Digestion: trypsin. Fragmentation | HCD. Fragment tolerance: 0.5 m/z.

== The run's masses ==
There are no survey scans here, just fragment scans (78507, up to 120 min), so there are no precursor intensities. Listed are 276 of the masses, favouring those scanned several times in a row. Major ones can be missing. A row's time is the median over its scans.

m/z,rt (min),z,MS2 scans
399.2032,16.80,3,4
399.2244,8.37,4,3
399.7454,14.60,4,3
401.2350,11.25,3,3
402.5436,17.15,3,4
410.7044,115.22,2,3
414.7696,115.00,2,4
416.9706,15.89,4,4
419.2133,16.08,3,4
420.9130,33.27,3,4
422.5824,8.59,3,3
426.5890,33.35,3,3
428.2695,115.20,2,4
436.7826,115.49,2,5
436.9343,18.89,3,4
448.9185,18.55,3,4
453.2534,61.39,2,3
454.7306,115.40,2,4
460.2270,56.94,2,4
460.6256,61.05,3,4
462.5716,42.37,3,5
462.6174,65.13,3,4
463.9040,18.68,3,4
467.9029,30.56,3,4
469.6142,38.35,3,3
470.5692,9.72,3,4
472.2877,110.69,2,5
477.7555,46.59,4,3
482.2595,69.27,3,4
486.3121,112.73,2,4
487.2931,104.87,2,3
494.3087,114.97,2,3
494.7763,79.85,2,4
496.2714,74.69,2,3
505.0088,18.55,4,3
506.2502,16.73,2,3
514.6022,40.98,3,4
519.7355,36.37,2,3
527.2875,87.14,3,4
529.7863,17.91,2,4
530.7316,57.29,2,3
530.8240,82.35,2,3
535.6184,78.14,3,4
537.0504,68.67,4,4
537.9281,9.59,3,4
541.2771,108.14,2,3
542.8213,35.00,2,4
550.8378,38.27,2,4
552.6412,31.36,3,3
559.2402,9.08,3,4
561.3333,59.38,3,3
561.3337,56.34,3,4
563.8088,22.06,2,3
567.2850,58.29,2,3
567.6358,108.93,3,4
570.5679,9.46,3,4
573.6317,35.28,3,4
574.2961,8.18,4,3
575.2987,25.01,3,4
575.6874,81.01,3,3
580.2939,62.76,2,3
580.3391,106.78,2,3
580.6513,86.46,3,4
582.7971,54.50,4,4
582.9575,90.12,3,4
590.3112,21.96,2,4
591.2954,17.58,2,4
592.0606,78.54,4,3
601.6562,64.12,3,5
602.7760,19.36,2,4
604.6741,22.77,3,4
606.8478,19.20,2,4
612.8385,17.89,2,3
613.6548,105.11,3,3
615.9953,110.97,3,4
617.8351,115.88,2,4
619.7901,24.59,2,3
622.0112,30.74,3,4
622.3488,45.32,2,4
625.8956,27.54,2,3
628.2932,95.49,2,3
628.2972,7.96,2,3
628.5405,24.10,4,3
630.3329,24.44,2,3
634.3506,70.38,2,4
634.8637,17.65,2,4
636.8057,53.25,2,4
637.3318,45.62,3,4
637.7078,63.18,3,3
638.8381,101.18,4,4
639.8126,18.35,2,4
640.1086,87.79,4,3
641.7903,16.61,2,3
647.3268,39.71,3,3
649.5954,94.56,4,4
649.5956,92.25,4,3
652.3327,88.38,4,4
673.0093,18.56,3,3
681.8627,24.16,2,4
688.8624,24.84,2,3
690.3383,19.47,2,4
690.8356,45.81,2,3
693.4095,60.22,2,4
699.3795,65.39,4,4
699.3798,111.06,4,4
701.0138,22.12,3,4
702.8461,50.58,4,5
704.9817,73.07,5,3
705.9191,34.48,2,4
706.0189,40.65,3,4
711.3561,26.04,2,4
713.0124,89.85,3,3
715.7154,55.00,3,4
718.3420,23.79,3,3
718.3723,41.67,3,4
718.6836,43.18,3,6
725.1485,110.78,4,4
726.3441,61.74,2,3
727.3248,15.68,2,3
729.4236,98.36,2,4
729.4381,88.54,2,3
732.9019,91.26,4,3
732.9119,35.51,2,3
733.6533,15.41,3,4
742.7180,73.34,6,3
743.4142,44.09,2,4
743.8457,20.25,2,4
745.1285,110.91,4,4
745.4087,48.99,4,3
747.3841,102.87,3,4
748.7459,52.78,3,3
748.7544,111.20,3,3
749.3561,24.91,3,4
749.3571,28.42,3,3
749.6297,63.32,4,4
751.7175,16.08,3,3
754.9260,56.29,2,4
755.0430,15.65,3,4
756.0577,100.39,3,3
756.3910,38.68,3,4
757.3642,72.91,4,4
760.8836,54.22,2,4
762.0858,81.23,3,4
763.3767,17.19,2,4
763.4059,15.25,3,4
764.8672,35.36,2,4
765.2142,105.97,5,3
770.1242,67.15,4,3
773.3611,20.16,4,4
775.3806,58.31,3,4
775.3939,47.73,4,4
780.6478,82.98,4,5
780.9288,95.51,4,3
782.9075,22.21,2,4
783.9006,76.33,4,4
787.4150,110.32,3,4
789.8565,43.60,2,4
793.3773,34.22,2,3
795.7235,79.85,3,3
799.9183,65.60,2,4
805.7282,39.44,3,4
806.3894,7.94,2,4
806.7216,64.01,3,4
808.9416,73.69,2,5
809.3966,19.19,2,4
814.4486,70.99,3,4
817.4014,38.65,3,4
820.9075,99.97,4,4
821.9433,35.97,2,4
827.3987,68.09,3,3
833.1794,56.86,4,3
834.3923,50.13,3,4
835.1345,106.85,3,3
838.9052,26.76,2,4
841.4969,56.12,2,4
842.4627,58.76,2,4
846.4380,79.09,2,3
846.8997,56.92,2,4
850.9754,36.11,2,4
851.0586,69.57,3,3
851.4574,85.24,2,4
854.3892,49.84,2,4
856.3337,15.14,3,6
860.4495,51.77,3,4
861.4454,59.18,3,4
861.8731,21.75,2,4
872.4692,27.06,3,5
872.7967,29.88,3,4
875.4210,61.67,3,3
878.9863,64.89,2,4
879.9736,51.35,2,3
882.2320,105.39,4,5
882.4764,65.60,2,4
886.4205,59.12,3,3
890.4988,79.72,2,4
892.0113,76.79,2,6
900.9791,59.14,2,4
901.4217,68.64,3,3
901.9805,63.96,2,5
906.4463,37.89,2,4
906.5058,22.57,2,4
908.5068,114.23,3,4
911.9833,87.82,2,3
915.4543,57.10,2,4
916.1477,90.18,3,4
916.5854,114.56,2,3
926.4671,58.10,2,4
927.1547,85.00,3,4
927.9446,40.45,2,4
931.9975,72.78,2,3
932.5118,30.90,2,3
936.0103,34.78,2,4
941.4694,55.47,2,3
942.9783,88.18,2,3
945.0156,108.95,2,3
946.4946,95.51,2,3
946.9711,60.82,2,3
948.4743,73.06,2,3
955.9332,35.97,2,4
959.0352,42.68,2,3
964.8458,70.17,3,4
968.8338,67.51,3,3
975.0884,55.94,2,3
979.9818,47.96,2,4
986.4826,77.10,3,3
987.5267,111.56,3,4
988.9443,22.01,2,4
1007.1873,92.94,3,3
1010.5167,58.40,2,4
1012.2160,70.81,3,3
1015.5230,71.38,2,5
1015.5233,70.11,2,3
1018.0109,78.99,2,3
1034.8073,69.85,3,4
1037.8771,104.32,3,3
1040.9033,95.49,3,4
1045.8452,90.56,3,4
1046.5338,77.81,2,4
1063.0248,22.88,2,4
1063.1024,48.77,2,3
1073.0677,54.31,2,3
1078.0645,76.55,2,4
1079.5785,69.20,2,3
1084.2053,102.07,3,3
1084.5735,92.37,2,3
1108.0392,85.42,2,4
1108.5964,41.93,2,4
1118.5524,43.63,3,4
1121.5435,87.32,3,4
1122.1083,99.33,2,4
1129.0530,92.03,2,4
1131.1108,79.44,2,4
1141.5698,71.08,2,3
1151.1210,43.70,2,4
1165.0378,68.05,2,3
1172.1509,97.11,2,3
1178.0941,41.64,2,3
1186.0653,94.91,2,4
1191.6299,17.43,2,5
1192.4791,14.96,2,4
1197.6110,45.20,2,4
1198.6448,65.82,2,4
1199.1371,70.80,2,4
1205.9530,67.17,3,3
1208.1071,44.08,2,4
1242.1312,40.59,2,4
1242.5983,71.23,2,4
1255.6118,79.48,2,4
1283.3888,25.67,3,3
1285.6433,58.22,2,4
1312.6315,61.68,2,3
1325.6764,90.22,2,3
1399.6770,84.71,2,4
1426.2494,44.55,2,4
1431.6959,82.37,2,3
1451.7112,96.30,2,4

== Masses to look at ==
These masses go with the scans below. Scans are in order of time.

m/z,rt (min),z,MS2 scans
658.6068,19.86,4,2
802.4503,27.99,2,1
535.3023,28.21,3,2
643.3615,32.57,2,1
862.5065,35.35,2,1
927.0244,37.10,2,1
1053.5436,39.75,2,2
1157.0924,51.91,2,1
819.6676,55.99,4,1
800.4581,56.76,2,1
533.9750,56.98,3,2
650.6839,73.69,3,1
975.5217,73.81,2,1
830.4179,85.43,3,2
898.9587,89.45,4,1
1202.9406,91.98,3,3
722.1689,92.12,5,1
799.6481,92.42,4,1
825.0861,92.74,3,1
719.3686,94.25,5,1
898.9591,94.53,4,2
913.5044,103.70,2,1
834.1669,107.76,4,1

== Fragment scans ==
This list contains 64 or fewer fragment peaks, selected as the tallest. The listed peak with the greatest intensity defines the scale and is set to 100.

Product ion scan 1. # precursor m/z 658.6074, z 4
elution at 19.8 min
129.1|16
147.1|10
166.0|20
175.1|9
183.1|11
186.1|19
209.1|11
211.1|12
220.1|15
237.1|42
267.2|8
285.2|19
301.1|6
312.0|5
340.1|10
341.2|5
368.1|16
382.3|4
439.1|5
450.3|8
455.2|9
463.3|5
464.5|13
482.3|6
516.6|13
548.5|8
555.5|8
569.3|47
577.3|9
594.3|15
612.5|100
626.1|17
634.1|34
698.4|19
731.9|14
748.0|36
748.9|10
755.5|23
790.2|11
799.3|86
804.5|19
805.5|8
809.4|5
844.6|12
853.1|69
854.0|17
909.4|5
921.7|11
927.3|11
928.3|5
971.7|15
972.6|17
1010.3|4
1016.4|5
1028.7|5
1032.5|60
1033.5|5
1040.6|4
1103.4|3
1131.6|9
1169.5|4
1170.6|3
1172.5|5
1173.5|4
Proposed peptides:
* VHMAHITHPLVGDPVYGGRPRPPK [0.99]
Fragment assignments: 147.1 is y1, 594.3 is y5, 612.5 is y11^2, 698.4 is y13^2, 748.0 is y14^2, 804.5 is y15^2, 853.1 is y16^2, 921.7 is y17^2, 1028.7 is y19^2, 731.9 is y20^3, 755.5 is y21^3, 799.3 is y22^3, 237.1 is b2, 368.1 is b3, 439.1 is b4, 790.2 is b7, 927.3 is b8, 129.1 is y1-H2O, 577.3 is y5-NH3, 909.4 is b8-H2O, 209.1 is a2, 340.1 is a3, 464.5 is b8^2 or b13-H2O^3, 569.3 is b10^2 or y16^3, 928.3 is b8 iso1

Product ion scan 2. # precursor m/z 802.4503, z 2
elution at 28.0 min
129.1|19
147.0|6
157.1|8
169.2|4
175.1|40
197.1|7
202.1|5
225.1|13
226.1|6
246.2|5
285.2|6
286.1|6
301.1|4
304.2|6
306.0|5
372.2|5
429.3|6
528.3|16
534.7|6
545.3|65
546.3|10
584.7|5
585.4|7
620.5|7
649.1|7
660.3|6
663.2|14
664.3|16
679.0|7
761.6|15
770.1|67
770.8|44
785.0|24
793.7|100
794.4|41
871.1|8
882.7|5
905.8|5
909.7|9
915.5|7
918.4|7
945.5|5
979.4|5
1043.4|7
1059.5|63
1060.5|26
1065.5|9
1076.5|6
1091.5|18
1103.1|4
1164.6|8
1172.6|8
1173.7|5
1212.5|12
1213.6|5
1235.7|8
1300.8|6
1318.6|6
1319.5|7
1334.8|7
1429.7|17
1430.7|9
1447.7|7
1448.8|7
Proposed peptides:
* RLYQQLAADLKER [0.99]
Fragment assignments: 175.1 is y1, 304.2 is y2, 545.3 is y4, 660.3 is y5, 915.5 is y8, 1043.4 is y9, 1447.7 is y12, 1059.5 is b9, 1172.6 is b10, 1300.8 is b11, 1429.7 is b12, 157.1 is y1-H2O, 286.1 is y2-H2O, 528.3 is y4-NH3, 129.1 is a1, 793.7 is p-H2O^2, 794.4 is p-NH3^2, 546.3 is y4 iso1, 1060.5 is b9 iso1, 1173.7 is b10 iso1, 1448.8 is y12 iso1

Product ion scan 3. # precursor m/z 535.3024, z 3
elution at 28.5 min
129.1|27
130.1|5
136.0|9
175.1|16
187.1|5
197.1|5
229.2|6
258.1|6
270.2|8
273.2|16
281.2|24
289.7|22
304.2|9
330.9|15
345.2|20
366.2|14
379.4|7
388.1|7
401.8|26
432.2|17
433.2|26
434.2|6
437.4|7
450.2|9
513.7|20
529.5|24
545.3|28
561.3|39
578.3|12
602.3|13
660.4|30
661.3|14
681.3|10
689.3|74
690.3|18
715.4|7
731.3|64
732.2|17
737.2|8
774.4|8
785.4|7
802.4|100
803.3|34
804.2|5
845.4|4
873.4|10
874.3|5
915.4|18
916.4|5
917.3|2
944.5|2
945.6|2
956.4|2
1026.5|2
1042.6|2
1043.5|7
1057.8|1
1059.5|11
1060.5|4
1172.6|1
Same neutral mass as scan 2, at another charge and at about the same time. Recurring here: that scan's b9, b10, y1, y2, y4, y5, y8 and y9.
Proposed peptides:
* RLYQQLAADLKER [0.99]
Fragment assignments: 175.1 is y1, 304.2 is y2, 432.2 is y3, 545.3 is y4, 273.2 is y4^2, 660.4 is y5, 330.9 is y5^2, 731.3 is y6, 366.2 is y6^2, 915.4 is y8, 1043.5 is y9, 270.2 is b2, 433.2 is b3, 561.3 is b4, 281.2 is b4^2, 689.3 is b5, 345.2 is b5^2, 873.4 is b7, 437.4 is b7^2, 944.5 is b8, 1059.5 is b9, 1172.6 is b10, 129.1 is a1, 401.8 is y7^2 or b6^2, 802.4 is y7 or b6, 529.5 is p-H2O^3, 136.0 is Imm-Y, 434.2 is b3 iso1, 661.3 is y5 iso1, 690.3 is b5 iso1, 732.2 is y6 iso1, 874.3 is b7 iso1, 916.4 is y8 iso1, 1060.5 is b9 iso1

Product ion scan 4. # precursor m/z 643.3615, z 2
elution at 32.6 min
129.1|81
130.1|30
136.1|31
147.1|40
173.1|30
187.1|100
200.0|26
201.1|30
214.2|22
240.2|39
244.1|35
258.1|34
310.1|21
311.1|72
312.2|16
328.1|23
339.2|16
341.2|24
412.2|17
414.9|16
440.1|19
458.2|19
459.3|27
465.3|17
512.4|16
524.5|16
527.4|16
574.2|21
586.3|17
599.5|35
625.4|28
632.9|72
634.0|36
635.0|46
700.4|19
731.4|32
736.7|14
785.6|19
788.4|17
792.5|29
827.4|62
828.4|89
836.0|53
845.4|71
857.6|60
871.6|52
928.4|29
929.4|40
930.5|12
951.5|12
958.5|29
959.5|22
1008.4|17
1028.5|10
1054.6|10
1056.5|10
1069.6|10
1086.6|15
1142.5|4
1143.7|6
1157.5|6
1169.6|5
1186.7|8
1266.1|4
Proposed peptides:
* QAQIGTIDAQIK [0.98]
Fragment assignments: 147.1 is y1, 459.3 is y4, 574.2 is y5, 788.4 is y7, 845.4 is y8, 958.5 is y9, 1086.6 is y10, 1157.5 is y11, 200.0 is b2, 328.1 is b3, 599.5 is b6, 827.4 is b8, 129.1 is y1-H2O, 1069.6 is y10-NH3, 310.1 is b3-H2O, 311.1 is b3-NH3, 1008.4 is b10-H2O, 959.5 is y9 iso1

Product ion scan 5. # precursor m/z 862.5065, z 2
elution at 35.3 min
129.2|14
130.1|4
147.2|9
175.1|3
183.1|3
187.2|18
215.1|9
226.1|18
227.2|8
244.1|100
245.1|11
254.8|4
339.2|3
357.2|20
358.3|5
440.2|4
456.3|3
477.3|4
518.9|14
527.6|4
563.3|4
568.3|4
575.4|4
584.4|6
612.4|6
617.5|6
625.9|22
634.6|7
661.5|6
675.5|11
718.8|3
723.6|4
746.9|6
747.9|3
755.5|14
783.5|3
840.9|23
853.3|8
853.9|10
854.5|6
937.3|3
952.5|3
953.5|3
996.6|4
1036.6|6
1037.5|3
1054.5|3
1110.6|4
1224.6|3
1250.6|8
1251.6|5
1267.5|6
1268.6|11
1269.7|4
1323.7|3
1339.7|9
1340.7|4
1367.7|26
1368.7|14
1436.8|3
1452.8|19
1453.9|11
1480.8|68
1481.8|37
Proposed peptides:
* TLPLRTTVNNGTVLPK [0.99]
Fragment assignments: 147.2 is y1, 244.1 is y2, 357.2 is y3, 456.3 is y4, 215.1 is b2, 783.5 is b7, 996.6 is b9, 1110.6 is b10, 1268.6 is b12, 1367.7 is b13, 1480.8 is b14, 129.2 is y1-H2O, 226.1 is y2-H2O, 339.2 is y3-H2O, 1250.6 is b12-H2O, 625.9 is b12-H2O^2, 675.5 is b13-H2O^2, 187.2 is a2, 1339.7 is a13, 1452.8 is a14, 755.5 is y14^2 or a7, 358.3 is y3 iso1, 1269.7 is b12 iso1, 1368.7 is b13 iso1, 1481.8 is b14 iso1

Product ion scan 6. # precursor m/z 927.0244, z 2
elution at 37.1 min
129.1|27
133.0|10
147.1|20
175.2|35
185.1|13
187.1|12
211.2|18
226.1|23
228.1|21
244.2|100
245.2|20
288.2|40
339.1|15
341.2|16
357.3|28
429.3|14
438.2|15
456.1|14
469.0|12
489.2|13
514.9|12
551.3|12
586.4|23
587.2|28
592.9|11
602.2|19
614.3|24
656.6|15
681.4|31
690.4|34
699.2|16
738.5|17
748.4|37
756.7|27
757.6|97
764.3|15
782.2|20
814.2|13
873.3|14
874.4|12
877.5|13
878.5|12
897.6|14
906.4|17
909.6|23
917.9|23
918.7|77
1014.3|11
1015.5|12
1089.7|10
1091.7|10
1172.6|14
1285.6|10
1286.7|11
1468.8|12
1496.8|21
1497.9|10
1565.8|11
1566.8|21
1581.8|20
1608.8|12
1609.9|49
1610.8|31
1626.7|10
Proposed peptides:
* ARQVLIASHLPSYELR [0.99]
Fragment assignments: 175.2 is y1, 288.2 is y2, 764.3 is y6, 877.5 is y7, 1014.3 is y8, 1172.6 is y10, 1285.6 is y11, 228.1 is b2, 681.4 is b6, 1089.7 is b10, 1565.8 is b14, 1608.8 is y14-NH3, 211.2 is b2-NH3, 339.1 is b3-NH3, 438.2 is b4-NH3, 551.3 is b5-NH3 or y9^2, 917.9 is p-H2O^2

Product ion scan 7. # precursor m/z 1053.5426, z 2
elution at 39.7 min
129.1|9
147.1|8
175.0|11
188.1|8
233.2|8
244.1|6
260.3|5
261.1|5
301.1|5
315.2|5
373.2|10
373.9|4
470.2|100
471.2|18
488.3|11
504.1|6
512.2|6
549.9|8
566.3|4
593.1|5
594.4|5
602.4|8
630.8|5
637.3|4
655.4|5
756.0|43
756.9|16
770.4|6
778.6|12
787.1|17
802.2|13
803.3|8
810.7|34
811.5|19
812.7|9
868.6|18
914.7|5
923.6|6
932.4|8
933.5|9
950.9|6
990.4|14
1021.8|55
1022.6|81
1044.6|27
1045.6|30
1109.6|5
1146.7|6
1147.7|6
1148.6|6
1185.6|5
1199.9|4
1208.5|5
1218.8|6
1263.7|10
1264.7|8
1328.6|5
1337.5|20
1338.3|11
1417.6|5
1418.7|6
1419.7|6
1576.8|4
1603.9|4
Proposed peptides: unknown

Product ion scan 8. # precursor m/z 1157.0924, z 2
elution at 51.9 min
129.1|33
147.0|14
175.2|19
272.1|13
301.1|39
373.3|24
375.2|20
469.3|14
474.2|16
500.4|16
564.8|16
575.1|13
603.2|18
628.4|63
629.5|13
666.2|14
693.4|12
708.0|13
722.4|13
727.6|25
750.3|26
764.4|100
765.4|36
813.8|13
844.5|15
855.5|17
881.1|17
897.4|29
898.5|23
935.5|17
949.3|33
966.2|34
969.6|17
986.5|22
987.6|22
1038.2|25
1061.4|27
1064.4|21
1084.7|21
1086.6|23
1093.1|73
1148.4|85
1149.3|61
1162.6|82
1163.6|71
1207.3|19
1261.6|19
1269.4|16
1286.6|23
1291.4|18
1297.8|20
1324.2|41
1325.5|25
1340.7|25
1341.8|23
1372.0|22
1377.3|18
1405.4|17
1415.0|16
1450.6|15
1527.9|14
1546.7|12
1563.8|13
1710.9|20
Proposed peptides:
* KLMTEFNYNSVMQVPRVEK [0.99]
Fragment assignments: 147.0 is y1, 375.2 is y3, 628.4 is y5, 727.6 is y6, 855.5 is y7, 986.5 is y8, 1286.6 is y11, 1563.8 is y13, 1710.9 is y14, 1093.1 is y18^2, 373.3 is b3, 474.2 is b4, 603.2 is b5, 750.3 is b6, 129.1 is y1-H2O, 1546.7 is y13-NH3, 722.4 is a6, 1148.4 is p-H2O^2, 629.5 is y5 iso1

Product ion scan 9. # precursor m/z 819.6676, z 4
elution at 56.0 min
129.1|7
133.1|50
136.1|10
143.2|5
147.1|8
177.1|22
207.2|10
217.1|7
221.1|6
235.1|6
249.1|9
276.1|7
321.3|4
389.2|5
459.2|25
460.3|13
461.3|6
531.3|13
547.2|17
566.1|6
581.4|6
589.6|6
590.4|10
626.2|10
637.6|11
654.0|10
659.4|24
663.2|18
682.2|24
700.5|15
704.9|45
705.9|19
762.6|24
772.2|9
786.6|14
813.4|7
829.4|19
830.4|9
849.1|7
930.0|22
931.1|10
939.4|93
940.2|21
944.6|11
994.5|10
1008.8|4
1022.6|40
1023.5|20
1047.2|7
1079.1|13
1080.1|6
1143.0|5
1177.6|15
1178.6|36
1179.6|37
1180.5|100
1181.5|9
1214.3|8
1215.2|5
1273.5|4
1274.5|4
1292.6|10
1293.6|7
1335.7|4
Proposed peptides: none found

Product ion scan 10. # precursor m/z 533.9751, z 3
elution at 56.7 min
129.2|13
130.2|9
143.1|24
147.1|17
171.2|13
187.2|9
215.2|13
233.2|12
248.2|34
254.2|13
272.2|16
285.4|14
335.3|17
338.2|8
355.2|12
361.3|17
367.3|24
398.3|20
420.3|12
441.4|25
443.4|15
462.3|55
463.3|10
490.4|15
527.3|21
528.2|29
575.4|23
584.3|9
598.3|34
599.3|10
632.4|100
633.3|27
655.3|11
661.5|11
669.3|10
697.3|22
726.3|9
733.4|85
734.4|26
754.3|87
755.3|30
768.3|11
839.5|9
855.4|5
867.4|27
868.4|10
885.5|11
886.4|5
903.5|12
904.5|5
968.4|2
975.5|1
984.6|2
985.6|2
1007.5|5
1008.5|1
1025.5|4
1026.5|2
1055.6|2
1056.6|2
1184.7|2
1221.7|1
Proposed peptides:
* LFHEAVGLTGITLTK [0.99]
Fragment assignments: 147.1 is y1, 248.2 is y2, 361.3 is y3, 462.3 is y4, 575.4 is y5, 632.4 is y6, 733.4 is y7, 367.3 is y7^2, 903.5 is y9, 398.3 is b3, 527.3 is b4, 598.3 is b5, 697.3 is b6, 754.3 is b7, 867.4 is b8, 968.4 is b9, 1025.5 is b10, 129.2 is y1-H2O, 443.4 is y9-H2O^2, 984.6 is y10-H2O, 661.5 is y13-H2O^2, 1007.5 is b10-H2O, 233.2 is a2, 463.3 is y4 iso1, 599.3 is b5 iso1, 633.3 is y6 iso1, 734.4 is y7 iso1, 755.3 is b7 iso1, 868.4 is b8 iso1, 904.5 is y9 iso1, 985.6 is y10-H2O iso1, 1008.5 is b10-H2O iso1, 1026.5 is b10 iso1

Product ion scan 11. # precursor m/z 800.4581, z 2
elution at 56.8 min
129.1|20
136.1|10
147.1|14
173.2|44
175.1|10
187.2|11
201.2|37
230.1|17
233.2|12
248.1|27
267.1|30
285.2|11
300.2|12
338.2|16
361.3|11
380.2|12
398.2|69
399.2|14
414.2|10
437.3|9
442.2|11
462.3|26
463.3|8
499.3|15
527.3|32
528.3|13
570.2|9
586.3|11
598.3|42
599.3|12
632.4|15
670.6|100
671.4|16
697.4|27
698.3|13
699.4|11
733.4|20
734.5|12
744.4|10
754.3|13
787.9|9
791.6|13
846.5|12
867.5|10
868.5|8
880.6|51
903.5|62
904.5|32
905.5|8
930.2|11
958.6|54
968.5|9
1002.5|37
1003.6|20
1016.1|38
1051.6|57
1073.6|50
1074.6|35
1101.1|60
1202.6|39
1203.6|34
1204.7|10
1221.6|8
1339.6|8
The same neutral mass as scan 10, at another charge and at about the same time. The peaks in common include scan 10's b9, y1, y2, y3, y4, y6, y7 and y9.
Proposed peptides:
* LFHEAVGLTGITLTK [0.99]
Fragment assignments: 147.1 is y1, 248.1 is y2, 361.3 is y3, 462.3 is y4, 632.4 is y6, 733.4 is y7, 846.5 is y8, 903.5 is y9, 1002.5 is y10, 1073.6 is y11, 1202.6 is y12, 1339.6 is y13, 670.6 is y13^2, 398.2 is b3, 527.3 is b4, 598.3 is b5, 697.4 is b6, 754.3 is b7, 867.5 is b8, 968.5 is b9, 129.1 is y1-H2O, 230.1 is y2-H2O, 380.2 is b3-H2O, 1221.6 is b12-H2O, 233.2 is a2, 499.3 is a4, 791.6 is p-H2O^2, 399.2 is b3 iso1, 463.3 is y4 iso1, 528.3 is b4 iso1, 599.3 is b5 iso1, 698.3 is b6 iso1, 734.5 is y7 iso1, 904.5 is y9 iso1, 1003.6 is y10 iso1, 1074.6 is y11 iso1, 1203.6 is y12 iso1

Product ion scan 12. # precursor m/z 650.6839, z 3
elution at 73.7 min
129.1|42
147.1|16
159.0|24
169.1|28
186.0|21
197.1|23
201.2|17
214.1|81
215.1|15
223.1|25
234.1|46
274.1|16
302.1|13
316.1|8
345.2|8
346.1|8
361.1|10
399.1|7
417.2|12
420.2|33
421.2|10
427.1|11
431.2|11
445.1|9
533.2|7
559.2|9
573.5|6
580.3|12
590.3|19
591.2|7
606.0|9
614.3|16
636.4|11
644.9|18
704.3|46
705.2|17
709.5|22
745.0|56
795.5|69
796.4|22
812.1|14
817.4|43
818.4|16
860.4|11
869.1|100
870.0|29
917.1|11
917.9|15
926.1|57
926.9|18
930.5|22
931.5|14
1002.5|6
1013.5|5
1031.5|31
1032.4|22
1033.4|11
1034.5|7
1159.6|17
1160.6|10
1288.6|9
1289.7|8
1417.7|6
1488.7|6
Proposed peptides:
* VNFTAEEKTLINGLWSK [0.99]
Fragment assignments: 147.1 is y1, 234.1 is y2, 420.2 is y3, 590.3 is y5, 704.3 is y6, 817.4 is y7, 930.5 is y8, 1031.5 is y9, 1159.6 is y10, 580.3 is y10^2, 1288.6 is y11, 1488.7 is y13, 745.0 is y13^2, 795.5 is y14^2, 869.1 is y15^2, 926.1 is y16^2, 214.1 is b2, 361.1 is b3, 129.1 is y1-H2O, 1013.5 is y9-H2O, 917.1 is y16-H2O^2, 197.1 is b2-NH3, 445.1 is b4-NH3, 1002.5 is b9-H2O, 186.0 is a2, 709.5 is y12^2 or b13^2, 860.4 is y15-NH3^2 or y15-H2O^2, 159.0 is Imm-W, 421.2 is y3 iso1, 591.2 is y5 iso1, 705.2 is y6 iso1, 818.4 is y7 iso1, 931.5 is y8 iso1, 1032.4 is y9 iso1, 1160.6 is y10 iso1, 1289.7 is y11 iso1

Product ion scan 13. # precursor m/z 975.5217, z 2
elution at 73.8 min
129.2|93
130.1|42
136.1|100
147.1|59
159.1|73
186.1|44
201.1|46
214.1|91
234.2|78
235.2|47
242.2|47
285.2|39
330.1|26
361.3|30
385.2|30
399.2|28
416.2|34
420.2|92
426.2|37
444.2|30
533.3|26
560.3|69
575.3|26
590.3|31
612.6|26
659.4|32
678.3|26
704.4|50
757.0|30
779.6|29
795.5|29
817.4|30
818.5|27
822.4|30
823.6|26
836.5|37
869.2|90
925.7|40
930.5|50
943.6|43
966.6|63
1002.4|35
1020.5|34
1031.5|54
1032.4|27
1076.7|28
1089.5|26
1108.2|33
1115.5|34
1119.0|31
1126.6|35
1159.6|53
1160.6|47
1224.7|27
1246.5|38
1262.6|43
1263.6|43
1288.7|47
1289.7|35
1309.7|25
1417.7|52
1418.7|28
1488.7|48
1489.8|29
The same neutral mass as scan 12, in a different charge state and at about the same time. Shared peaks include scan 12's y7, y8, y9, y10, y11, y13, y14^2 and y15^2.
Proposed peptides:
* VNFTAEEKTLINGLWSK [0.99]
Fragment assignments: 147.1 is y1, 234.2 is y2, 420.2 is y3, 590.3 is y5, 704.4 is y6, 817.4 is y7, 930.5 is y8, 1031.5 is y9, 1159.6 is y10, 1288.7 is y11, 1488.7 is y13, 795.5 is y14^2, 869.2 is y15^2, 214.1 is b2, 361.3 is b3, 1020.5 is b9, 1246.5 is b11, 444.2 is b4-H2O, 1002.4 is b9-H2O, 1115.5 is b10-H2O, 757.0 is b14-H2O^2, 186.1 is a2, 533.3 is y4 or b5, 1417.7 is y12 or b13, 966.6 is p-H2O^2, 159.1 is Imm-W, 1032.4 is y9 iso1, 1160.6 is y10 iso1, 1289.7 is y11 iso1, 1489.8 is y13 iso1

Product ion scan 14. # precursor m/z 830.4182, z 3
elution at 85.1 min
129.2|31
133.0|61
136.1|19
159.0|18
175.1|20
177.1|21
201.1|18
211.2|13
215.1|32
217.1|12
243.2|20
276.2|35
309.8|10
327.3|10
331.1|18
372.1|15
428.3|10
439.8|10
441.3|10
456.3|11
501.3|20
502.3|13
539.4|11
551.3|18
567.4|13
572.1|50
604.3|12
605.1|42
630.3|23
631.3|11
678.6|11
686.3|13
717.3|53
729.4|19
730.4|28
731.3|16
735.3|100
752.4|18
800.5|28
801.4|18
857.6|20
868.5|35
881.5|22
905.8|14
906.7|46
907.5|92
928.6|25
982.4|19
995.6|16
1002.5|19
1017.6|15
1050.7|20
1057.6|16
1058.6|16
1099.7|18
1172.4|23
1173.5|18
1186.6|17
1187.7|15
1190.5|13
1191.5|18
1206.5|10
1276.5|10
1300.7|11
Proposed peptides:
* ELM(+15.99)DNMRNVALEEQAVEAVLAK [0.75]
* ELMDNM(+15.99)RNVALEEQAVEAVLAK [0.20]
Fragment assignments, taking the likeliest candidate: 331.1 is y3, 501.3 is y5, 630.3 is y6, 729.4 is y7, 800.5 is y8, 928.6 is y9, 1057.6 is y10, 1186.6 is y11, 735.3 is y14^2, 1050.7 is y19^2, 243.2 is b2, 1190.5 is b10, 717.3 is b12^2, 129.2 is y1-H2O, 372.1 is b3-H2O, 1002.5 is b8-H2O, 215.1 is a2, 631.3 is y6 iso1, 801.4 is y8 iso1, 1187.7 is y11 iso1

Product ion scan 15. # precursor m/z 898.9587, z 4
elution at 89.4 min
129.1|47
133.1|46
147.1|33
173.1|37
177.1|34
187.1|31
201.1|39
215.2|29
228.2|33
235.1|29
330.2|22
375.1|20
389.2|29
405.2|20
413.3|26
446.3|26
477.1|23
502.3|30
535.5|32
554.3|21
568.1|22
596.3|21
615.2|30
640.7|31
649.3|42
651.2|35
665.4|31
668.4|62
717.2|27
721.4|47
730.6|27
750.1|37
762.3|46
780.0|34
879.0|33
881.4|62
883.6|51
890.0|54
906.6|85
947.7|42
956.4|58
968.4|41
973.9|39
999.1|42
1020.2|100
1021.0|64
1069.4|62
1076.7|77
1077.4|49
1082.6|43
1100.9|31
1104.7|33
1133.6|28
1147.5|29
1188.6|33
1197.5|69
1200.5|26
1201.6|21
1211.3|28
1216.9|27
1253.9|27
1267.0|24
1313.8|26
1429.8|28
Proposed peptides:
* SLIAGHM(+15.99)TEIMQLLNLDLADDSLMETPHRIAK [0.90]
Fragment assignments: 147.1 is y1, 721.4 is y6, 1082.6 is y9, 906.6 is y16^2, 1020.2 is y18^2, 1076.7 is y19^2, 1133.6 is y20^2, 1197.5 is y21^2, 201.1 is b2, 956.4 is b9, 1069.4 is b10, 535.5 is b10^2, 1200.5 is b11, 129.1 is y1-H2O, 1253.9 is y22-H2O^2, 173.1 is a2, 1147.5 is b21-NH3^2 or b21-H2O^2, 1201.6 is b11 iso1

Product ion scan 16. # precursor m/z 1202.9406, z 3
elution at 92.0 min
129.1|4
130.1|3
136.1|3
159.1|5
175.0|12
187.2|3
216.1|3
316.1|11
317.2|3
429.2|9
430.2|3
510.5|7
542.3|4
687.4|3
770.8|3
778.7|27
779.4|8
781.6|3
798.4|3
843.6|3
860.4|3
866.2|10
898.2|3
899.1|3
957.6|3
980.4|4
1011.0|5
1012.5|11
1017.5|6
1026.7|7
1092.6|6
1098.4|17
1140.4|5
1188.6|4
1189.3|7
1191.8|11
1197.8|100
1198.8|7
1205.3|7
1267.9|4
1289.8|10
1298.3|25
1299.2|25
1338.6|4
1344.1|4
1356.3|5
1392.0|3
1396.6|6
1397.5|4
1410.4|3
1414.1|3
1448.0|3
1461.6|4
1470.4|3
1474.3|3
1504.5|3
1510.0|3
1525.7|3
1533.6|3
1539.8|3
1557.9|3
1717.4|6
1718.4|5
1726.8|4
Proposed peptides:
* WELLQQVDTSTRTHNLEPYFESFINNLRR [0.90]
Fragment assignments: 175.0 is y1, 510.5 is y8^2, 778.7 is y12^2, 1298.3 is y21^2, 866.2 is y21^3, 316.1 is b2, 429.2 is b3, 542.3 is b4, 798.4 is b6, 1012.5 is b8, 1026.7 is b17^2, 136.1 is Imm-Y, 430.2 is b3 iso1

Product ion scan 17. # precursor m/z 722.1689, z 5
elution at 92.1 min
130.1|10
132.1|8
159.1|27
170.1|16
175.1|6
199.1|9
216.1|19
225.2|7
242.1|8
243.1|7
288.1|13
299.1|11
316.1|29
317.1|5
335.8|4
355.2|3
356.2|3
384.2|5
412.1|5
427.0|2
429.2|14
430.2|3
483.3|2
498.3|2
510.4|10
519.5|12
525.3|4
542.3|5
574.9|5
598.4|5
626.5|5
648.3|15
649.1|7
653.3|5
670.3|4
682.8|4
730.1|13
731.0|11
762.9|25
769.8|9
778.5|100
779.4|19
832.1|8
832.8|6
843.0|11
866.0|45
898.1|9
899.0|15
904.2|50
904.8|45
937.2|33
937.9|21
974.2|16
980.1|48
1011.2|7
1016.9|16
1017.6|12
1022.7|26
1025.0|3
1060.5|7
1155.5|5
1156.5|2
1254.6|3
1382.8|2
Same neutral mass as scan 16, at another charge and at about the same time. Recurring here: that scan's b2, b3, b4, y1, y8^2, y12^2 and y21^3.
Proposed peptides:
* WELLQQVDTSTRTHNLEPYFESFINNLRR [0.99]
Fragment assignments: 175.1 is y1, 510.4 is y8^2, 574.9 is y9^2, 648.3 is y10^2, 778.5 is y12^2, 843.0 is y13^2, 1025.0 is y16^2, 832.1 is y20^3, 866.0 is y21^3, 904.2 is y22^3, 937.2 is y23^3, 980.1 is y24^3, 1022.7 is y25^3, 1060.5 is y26^3, 316.1 is b2, 429.2 is b3, 542.3 is b4, 670.3 is b5, 653.3 is b5-NH3, 288.1 is a2, 159.1 is Imm-W, 430.2 is b3 iso1

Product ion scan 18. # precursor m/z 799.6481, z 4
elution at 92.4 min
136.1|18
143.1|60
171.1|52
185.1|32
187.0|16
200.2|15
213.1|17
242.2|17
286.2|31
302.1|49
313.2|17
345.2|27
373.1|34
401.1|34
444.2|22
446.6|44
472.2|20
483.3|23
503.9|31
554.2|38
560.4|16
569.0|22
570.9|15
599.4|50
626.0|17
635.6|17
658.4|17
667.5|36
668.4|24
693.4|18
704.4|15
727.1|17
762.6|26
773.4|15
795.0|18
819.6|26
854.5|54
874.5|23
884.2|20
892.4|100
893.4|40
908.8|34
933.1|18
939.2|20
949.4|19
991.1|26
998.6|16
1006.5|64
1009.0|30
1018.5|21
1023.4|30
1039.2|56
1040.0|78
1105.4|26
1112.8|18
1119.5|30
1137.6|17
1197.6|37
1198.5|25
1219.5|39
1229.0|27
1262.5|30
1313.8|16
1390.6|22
Proposed peptides:
* VADDAPLMERVEYMLQSQINPQLAGHGGR [0.99]
Fragment assignments: 483.3 is y5, 242.2 is y5^2, 554.2 is y6, 667.5 is y7, 892.4 is y9, 446.6 is y9^2, 1006.5 is y10, 503.9 is y10^2, 1119.5 is y11, 560.4 is y11^2, 908.8 is y24^3, 171.1 is b2, 286.2 is b3, 401.1 is b4, 472.2 is b5, 1197.6 is b11, 599.4 is b11^2, 1039.2 is b18^2, 874.5 is y9-H2O, 991.1 is y18-H2O^2, 143.1 is a2, 444.2 is a5, 136.1 is Imm-Y, 893.4 is y9 iso1, 1198.5 is b11 iso1

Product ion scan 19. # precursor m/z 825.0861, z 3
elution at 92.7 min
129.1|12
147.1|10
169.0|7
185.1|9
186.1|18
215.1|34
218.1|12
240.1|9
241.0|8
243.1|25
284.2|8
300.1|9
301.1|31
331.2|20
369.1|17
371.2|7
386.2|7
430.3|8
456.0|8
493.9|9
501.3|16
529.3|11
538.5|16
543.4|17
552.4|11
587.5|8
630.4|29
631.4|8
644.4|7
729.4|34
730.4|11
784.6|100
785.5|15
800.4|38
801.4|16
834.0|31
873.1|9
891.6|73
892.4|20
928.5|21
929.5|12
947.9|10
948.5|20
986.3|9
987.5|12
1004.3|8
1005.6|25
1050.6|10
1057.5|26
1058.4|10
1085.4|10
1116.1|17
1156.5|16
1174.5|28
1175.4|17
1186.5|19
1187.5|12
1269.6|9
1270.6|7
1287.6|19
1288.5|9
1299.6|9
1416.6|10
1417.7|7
Proposed peptides:
* ELMDNMRNVALEEQAVEAVLAK [0.99]
Fragment assignments: 147.1 is y1, 218.1 is y2, 331.2 is y3, 430.3 is y4, 501.3 is y5, 630.4 is y6, 729.4 is y7, 800.4 is y8, 928.5 is y9, 1057.5 is y10, 529.3 is y10^2, 1186.5 is y11, 1299.6 is y12, 1050.6 is y19^2, 1116.1 is y20^2, 243.1 is b2, 1004.3 is b8, 552.4 is b9^2, 1174.5 is b10, 1287.6 is b11, 644.4 is b11^2, 1416.6 is b12, 873.1 is b15^2, 129.1 is y1-H2O, 986.3 is b8-H2O, 1085.4 is b9-H2O, 1156.5 is b10-H2O, 215.1 is a2, 631.4 is y6 iso1, 730.4 is y7 iso1, 801.4 is y8 iso1, 929.5 is y9 iso1, 1058.4 is y10 iso1, 1175.4 is b10 iso1, 1187.5 is y11 iso1, 1288.5 is b11 iso1, 1417.7 is b12 iso1

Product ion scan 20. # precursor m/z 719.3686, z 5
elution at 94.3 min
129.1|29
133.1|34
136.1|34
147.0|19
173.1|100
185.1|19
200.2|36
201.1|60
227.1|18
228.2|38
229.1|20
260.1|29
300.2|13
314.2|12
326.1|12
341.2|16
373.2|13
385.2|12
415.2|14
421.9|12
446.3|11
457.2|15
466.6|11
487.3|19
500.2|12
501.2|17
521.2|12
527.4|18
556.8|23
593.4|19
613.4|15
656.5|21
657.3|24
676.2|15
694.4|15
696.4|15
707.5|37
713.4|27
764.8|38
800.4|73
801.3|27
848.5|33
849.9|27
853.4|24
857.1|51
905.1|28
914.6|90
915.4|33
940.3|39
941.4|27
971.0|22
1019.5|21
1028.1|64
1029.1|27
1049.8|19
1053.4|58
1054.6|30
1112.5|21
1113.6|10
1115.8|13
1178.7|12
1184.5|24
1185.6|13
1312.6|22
Proposed peptides:
* SLIAGHMTEIMQLLNLDLADDSLM(+15.99)ETPHRIAK [0.98]
Fragment assignments: 147.0 is y1, 487.3 is y4, 707.5 is y12^2, 764.8 is y13^2, 800.4 is y14^2, 857.1 is y15^2, 914.6 is y16^2, 971.0 is y17^2, 1028.1 is y18^2, 201.1 is b2, 314.2 is b3, 385.2 is b4, 940.3 is b9, 1053.4 is b10, 527.4 is b10^2, 1184.5 is b11, 1312.6 is b12, 713.4 is b13^2, 129.1 is y1-H2O, 200.2 is y2-H2O, 173.1 is a2, 941.4 is b9 iso1, 1054.6 is b10 iso1, 1185.6 is b11 iso1

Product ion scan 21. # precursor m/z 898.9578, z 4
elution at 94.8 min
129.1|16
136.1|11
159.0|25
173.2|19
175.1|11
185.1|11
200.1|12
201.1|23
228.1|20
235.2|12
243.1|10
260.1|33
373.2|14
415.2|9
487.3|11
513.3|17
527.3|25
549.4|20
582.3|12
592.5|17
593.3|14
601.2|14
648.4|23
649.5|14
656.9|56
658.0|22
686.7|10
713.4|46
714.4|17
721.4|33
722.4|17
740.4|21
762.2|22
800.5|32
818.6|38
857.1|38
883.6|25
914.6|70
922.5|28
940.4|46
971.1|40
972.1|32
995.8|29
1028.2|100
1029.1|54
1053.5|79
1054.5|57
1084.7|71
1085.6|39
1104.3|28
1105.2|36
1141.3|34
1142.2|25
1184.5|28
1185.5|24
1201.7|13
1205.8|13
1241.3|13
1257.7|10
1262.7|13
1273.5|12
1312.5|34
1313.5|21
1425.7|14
Same neutral mass as scan 20, in a different charge state. Shared peaks include that scan's b12, b13^2, y4, y14^2, y15^2, y16^2, y17^2 and y18^2.
Proposed peptides:
* SLIAGHMTEIMQLLNLDLADDSLM(+15.99)ETPHRIAK [0.90]
Fragment assignments: 487.3 is y4, 721.4 is y6, 800.5 is y14^2, 857.1 is y15^2, 914.6 is y16^2, 971.1 is y17^2, 1028.2 is y18^2, 1084.7 is y19^2, 1141.3 is y20^2, 201.1 is b2, 940.4 is b9, 1053.5 is b10, 527.3 is b10^2, 1184.5 is b11, 1312.5 is b12, 656.9 is b12^2, 1425.7 is b13, 713.4 is b13^2, 883.6 is b16^2, 129.1 is y1-H2O, 200.1 is y2-H2O, 722.4 is y6 iso1, 1054.5 is b10 iso1, 1185.5 is b11 iso1, 1313.5 is b12 iso1

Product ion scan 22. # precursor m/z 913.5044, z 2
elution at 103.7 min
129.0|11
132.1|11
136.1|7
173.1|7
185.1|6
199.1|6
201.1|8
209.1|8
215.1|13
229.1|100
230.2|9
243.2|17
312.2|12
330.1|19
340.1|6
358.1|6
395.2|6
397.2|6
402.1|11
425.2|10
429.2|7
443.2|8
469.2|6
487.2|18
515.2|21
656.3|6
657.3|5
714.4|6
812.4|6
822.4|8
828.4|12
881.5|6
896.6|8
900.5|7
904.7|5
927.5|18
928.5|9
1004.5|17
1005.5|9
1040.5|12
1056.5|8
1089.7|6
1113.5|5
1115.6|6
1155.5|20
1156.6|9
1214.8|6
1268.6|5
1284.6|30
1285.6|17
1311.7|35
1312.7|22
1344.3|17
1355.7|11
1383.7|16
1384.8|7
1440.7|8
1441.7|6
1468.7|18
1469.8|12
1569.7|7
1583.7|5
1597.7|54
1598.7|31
Proposed peptides:
* LESLVEDLVNRSIEPL [0.90]
Fragment assignments: 132.1 is y1, 229.1 is y2, 358.1 is y3, 714.4 is y6, 828.4 is y7, 927.5 is y8, 1040.5 is y9, 1155.5 is y10, 1284.6 is y11, 1383.7 is y12, 1583.7 is y14, 243.2 is b2, 330.1 is b3, 443.2 is b4, 1268.6 is b11, 1355.7 is b12, 1468.7 is b13, 1597.7 is b14, 340.1 is y3-H2O, 312.2 is b3-H2O, 425.2 is b4-H2O, 881.5 is b8-H2O, 215.1 is a2, 1440.7 is a13, 1569.7 is a14, 928.5 is y8 iso1, 1156.6 is y10 iso1, 1285.6 is y11 iso1, 1384.8 is y12 iso1, 1469.8 is b13 iso1, 1598.7 is b14 iso1

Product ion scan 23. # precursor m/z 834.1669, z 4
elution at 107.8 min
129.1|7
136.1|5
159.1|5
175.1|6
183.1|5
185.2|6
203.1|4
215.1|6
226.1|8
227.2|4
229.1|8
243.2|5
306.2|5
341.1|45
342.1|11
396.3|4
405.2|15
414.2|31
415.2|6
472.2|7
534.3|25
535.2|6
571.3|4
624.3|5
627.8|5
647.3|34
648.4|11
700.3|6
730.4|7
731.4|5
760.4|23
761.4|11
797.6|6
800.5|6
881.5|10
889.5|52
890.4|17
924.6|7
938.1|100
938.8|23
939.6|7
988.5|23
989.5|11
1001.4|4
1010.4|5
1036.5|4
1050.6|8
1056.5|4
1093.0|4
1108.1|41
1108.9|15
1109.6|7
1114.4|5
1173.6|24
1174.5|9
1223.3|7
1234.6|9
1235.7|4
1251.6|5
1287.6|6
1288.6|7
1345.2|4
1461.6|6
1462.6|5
Proposed peptides:
* LYHPISGIEMEWHAPIPQDMVELIEVMR [0.99]
Fragment assignments: 175.1 is y1, 306.2 is y2, 405.2 is y3, 203.1 is y3^2, 534.3 is y4, 647.3 is y5, 760.4 is y6, 889.5 is y7, 988.5 is y8, 1234.6 is y10, 730.4 is y12^2, 939.6 is y16^2, 414.2 is b3, 624.3 is b5, 881.5 is b8, 571.3 is b10^2, 797.6 is b13^2, 938.1 is b16^2, 1050.6 is b18^2, 1108.1 is b19^2, 1173.6 is b20^2, 1223.3 is b21^2, 1287.6 is b22^2, 396.3 is b3-H2O, 136.1 is Imm-Y, 159.1 is Imm-W, 415.2 is b3 iso1, 535.2 is y4 iso1, 648.4 is y5 iso1, 761.4 is y6 iso1, 890.4 is y7 iso1, 989.5 is y8 iso1, 1235.7 is y10 iso1

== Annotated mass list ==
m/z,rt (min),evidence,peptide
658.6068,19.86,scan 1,VHMAHITHPLVGDPVYGGRPRPPK
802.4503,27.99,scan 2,RLYQQLAADLKER
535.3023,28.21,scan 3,RLYQQLAADLKER
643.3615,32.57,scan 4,QAQIGTIDAQIK
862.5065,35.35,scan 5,TLPLRTTVNNGTVLPK
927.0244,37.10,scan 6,ARQVLIASHLPSYELR
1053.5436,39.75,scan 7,unknown
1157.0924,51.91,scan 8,KLMTEFNYNSVMQVPRVEK
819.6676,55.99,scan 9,unknown
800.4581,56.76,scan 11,LFHEAVGLTGITLTK
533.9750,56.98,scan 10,LFHEAVGLTGITLTK
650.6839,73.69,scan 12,VNFTAEEKTLINGLWSK
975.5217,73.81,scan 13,VNFTAEEKTLINGLWSK
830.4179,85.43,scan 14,ELM(+15.99)DNMRNVALEEQAVEAVLAK (site uncertain)
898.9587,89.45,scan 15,SLIAGHM(+15.99)TEIMQLLNLDLADDSLMETPHRIAK
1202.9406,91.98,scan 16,WELLQQVDTSTRTHNLEPYFESFINNLRR
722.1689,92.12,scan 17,WELLQQVDTSTRTHNLEPYFESFINNLRR
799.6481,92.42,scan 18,VADDAPLMERVEYMLQSQINPQLAGHGGR
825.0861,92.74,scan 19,ELMDNMRNVALEEQAVEAVLAK
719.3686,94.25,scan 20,SLIAGHMTEIMQLLNLDLADDSLM(+15.99)ETPHRIAK
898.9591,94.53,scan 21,SLIAGHMTEIMQLLNLDLADDSLM(+15.99)ETPHRIAK
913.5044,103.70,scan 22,LESLVEDLVNRSIEPL
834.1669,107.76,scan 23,LYHPISGIEMEWHAPIPQDMVELIEVMR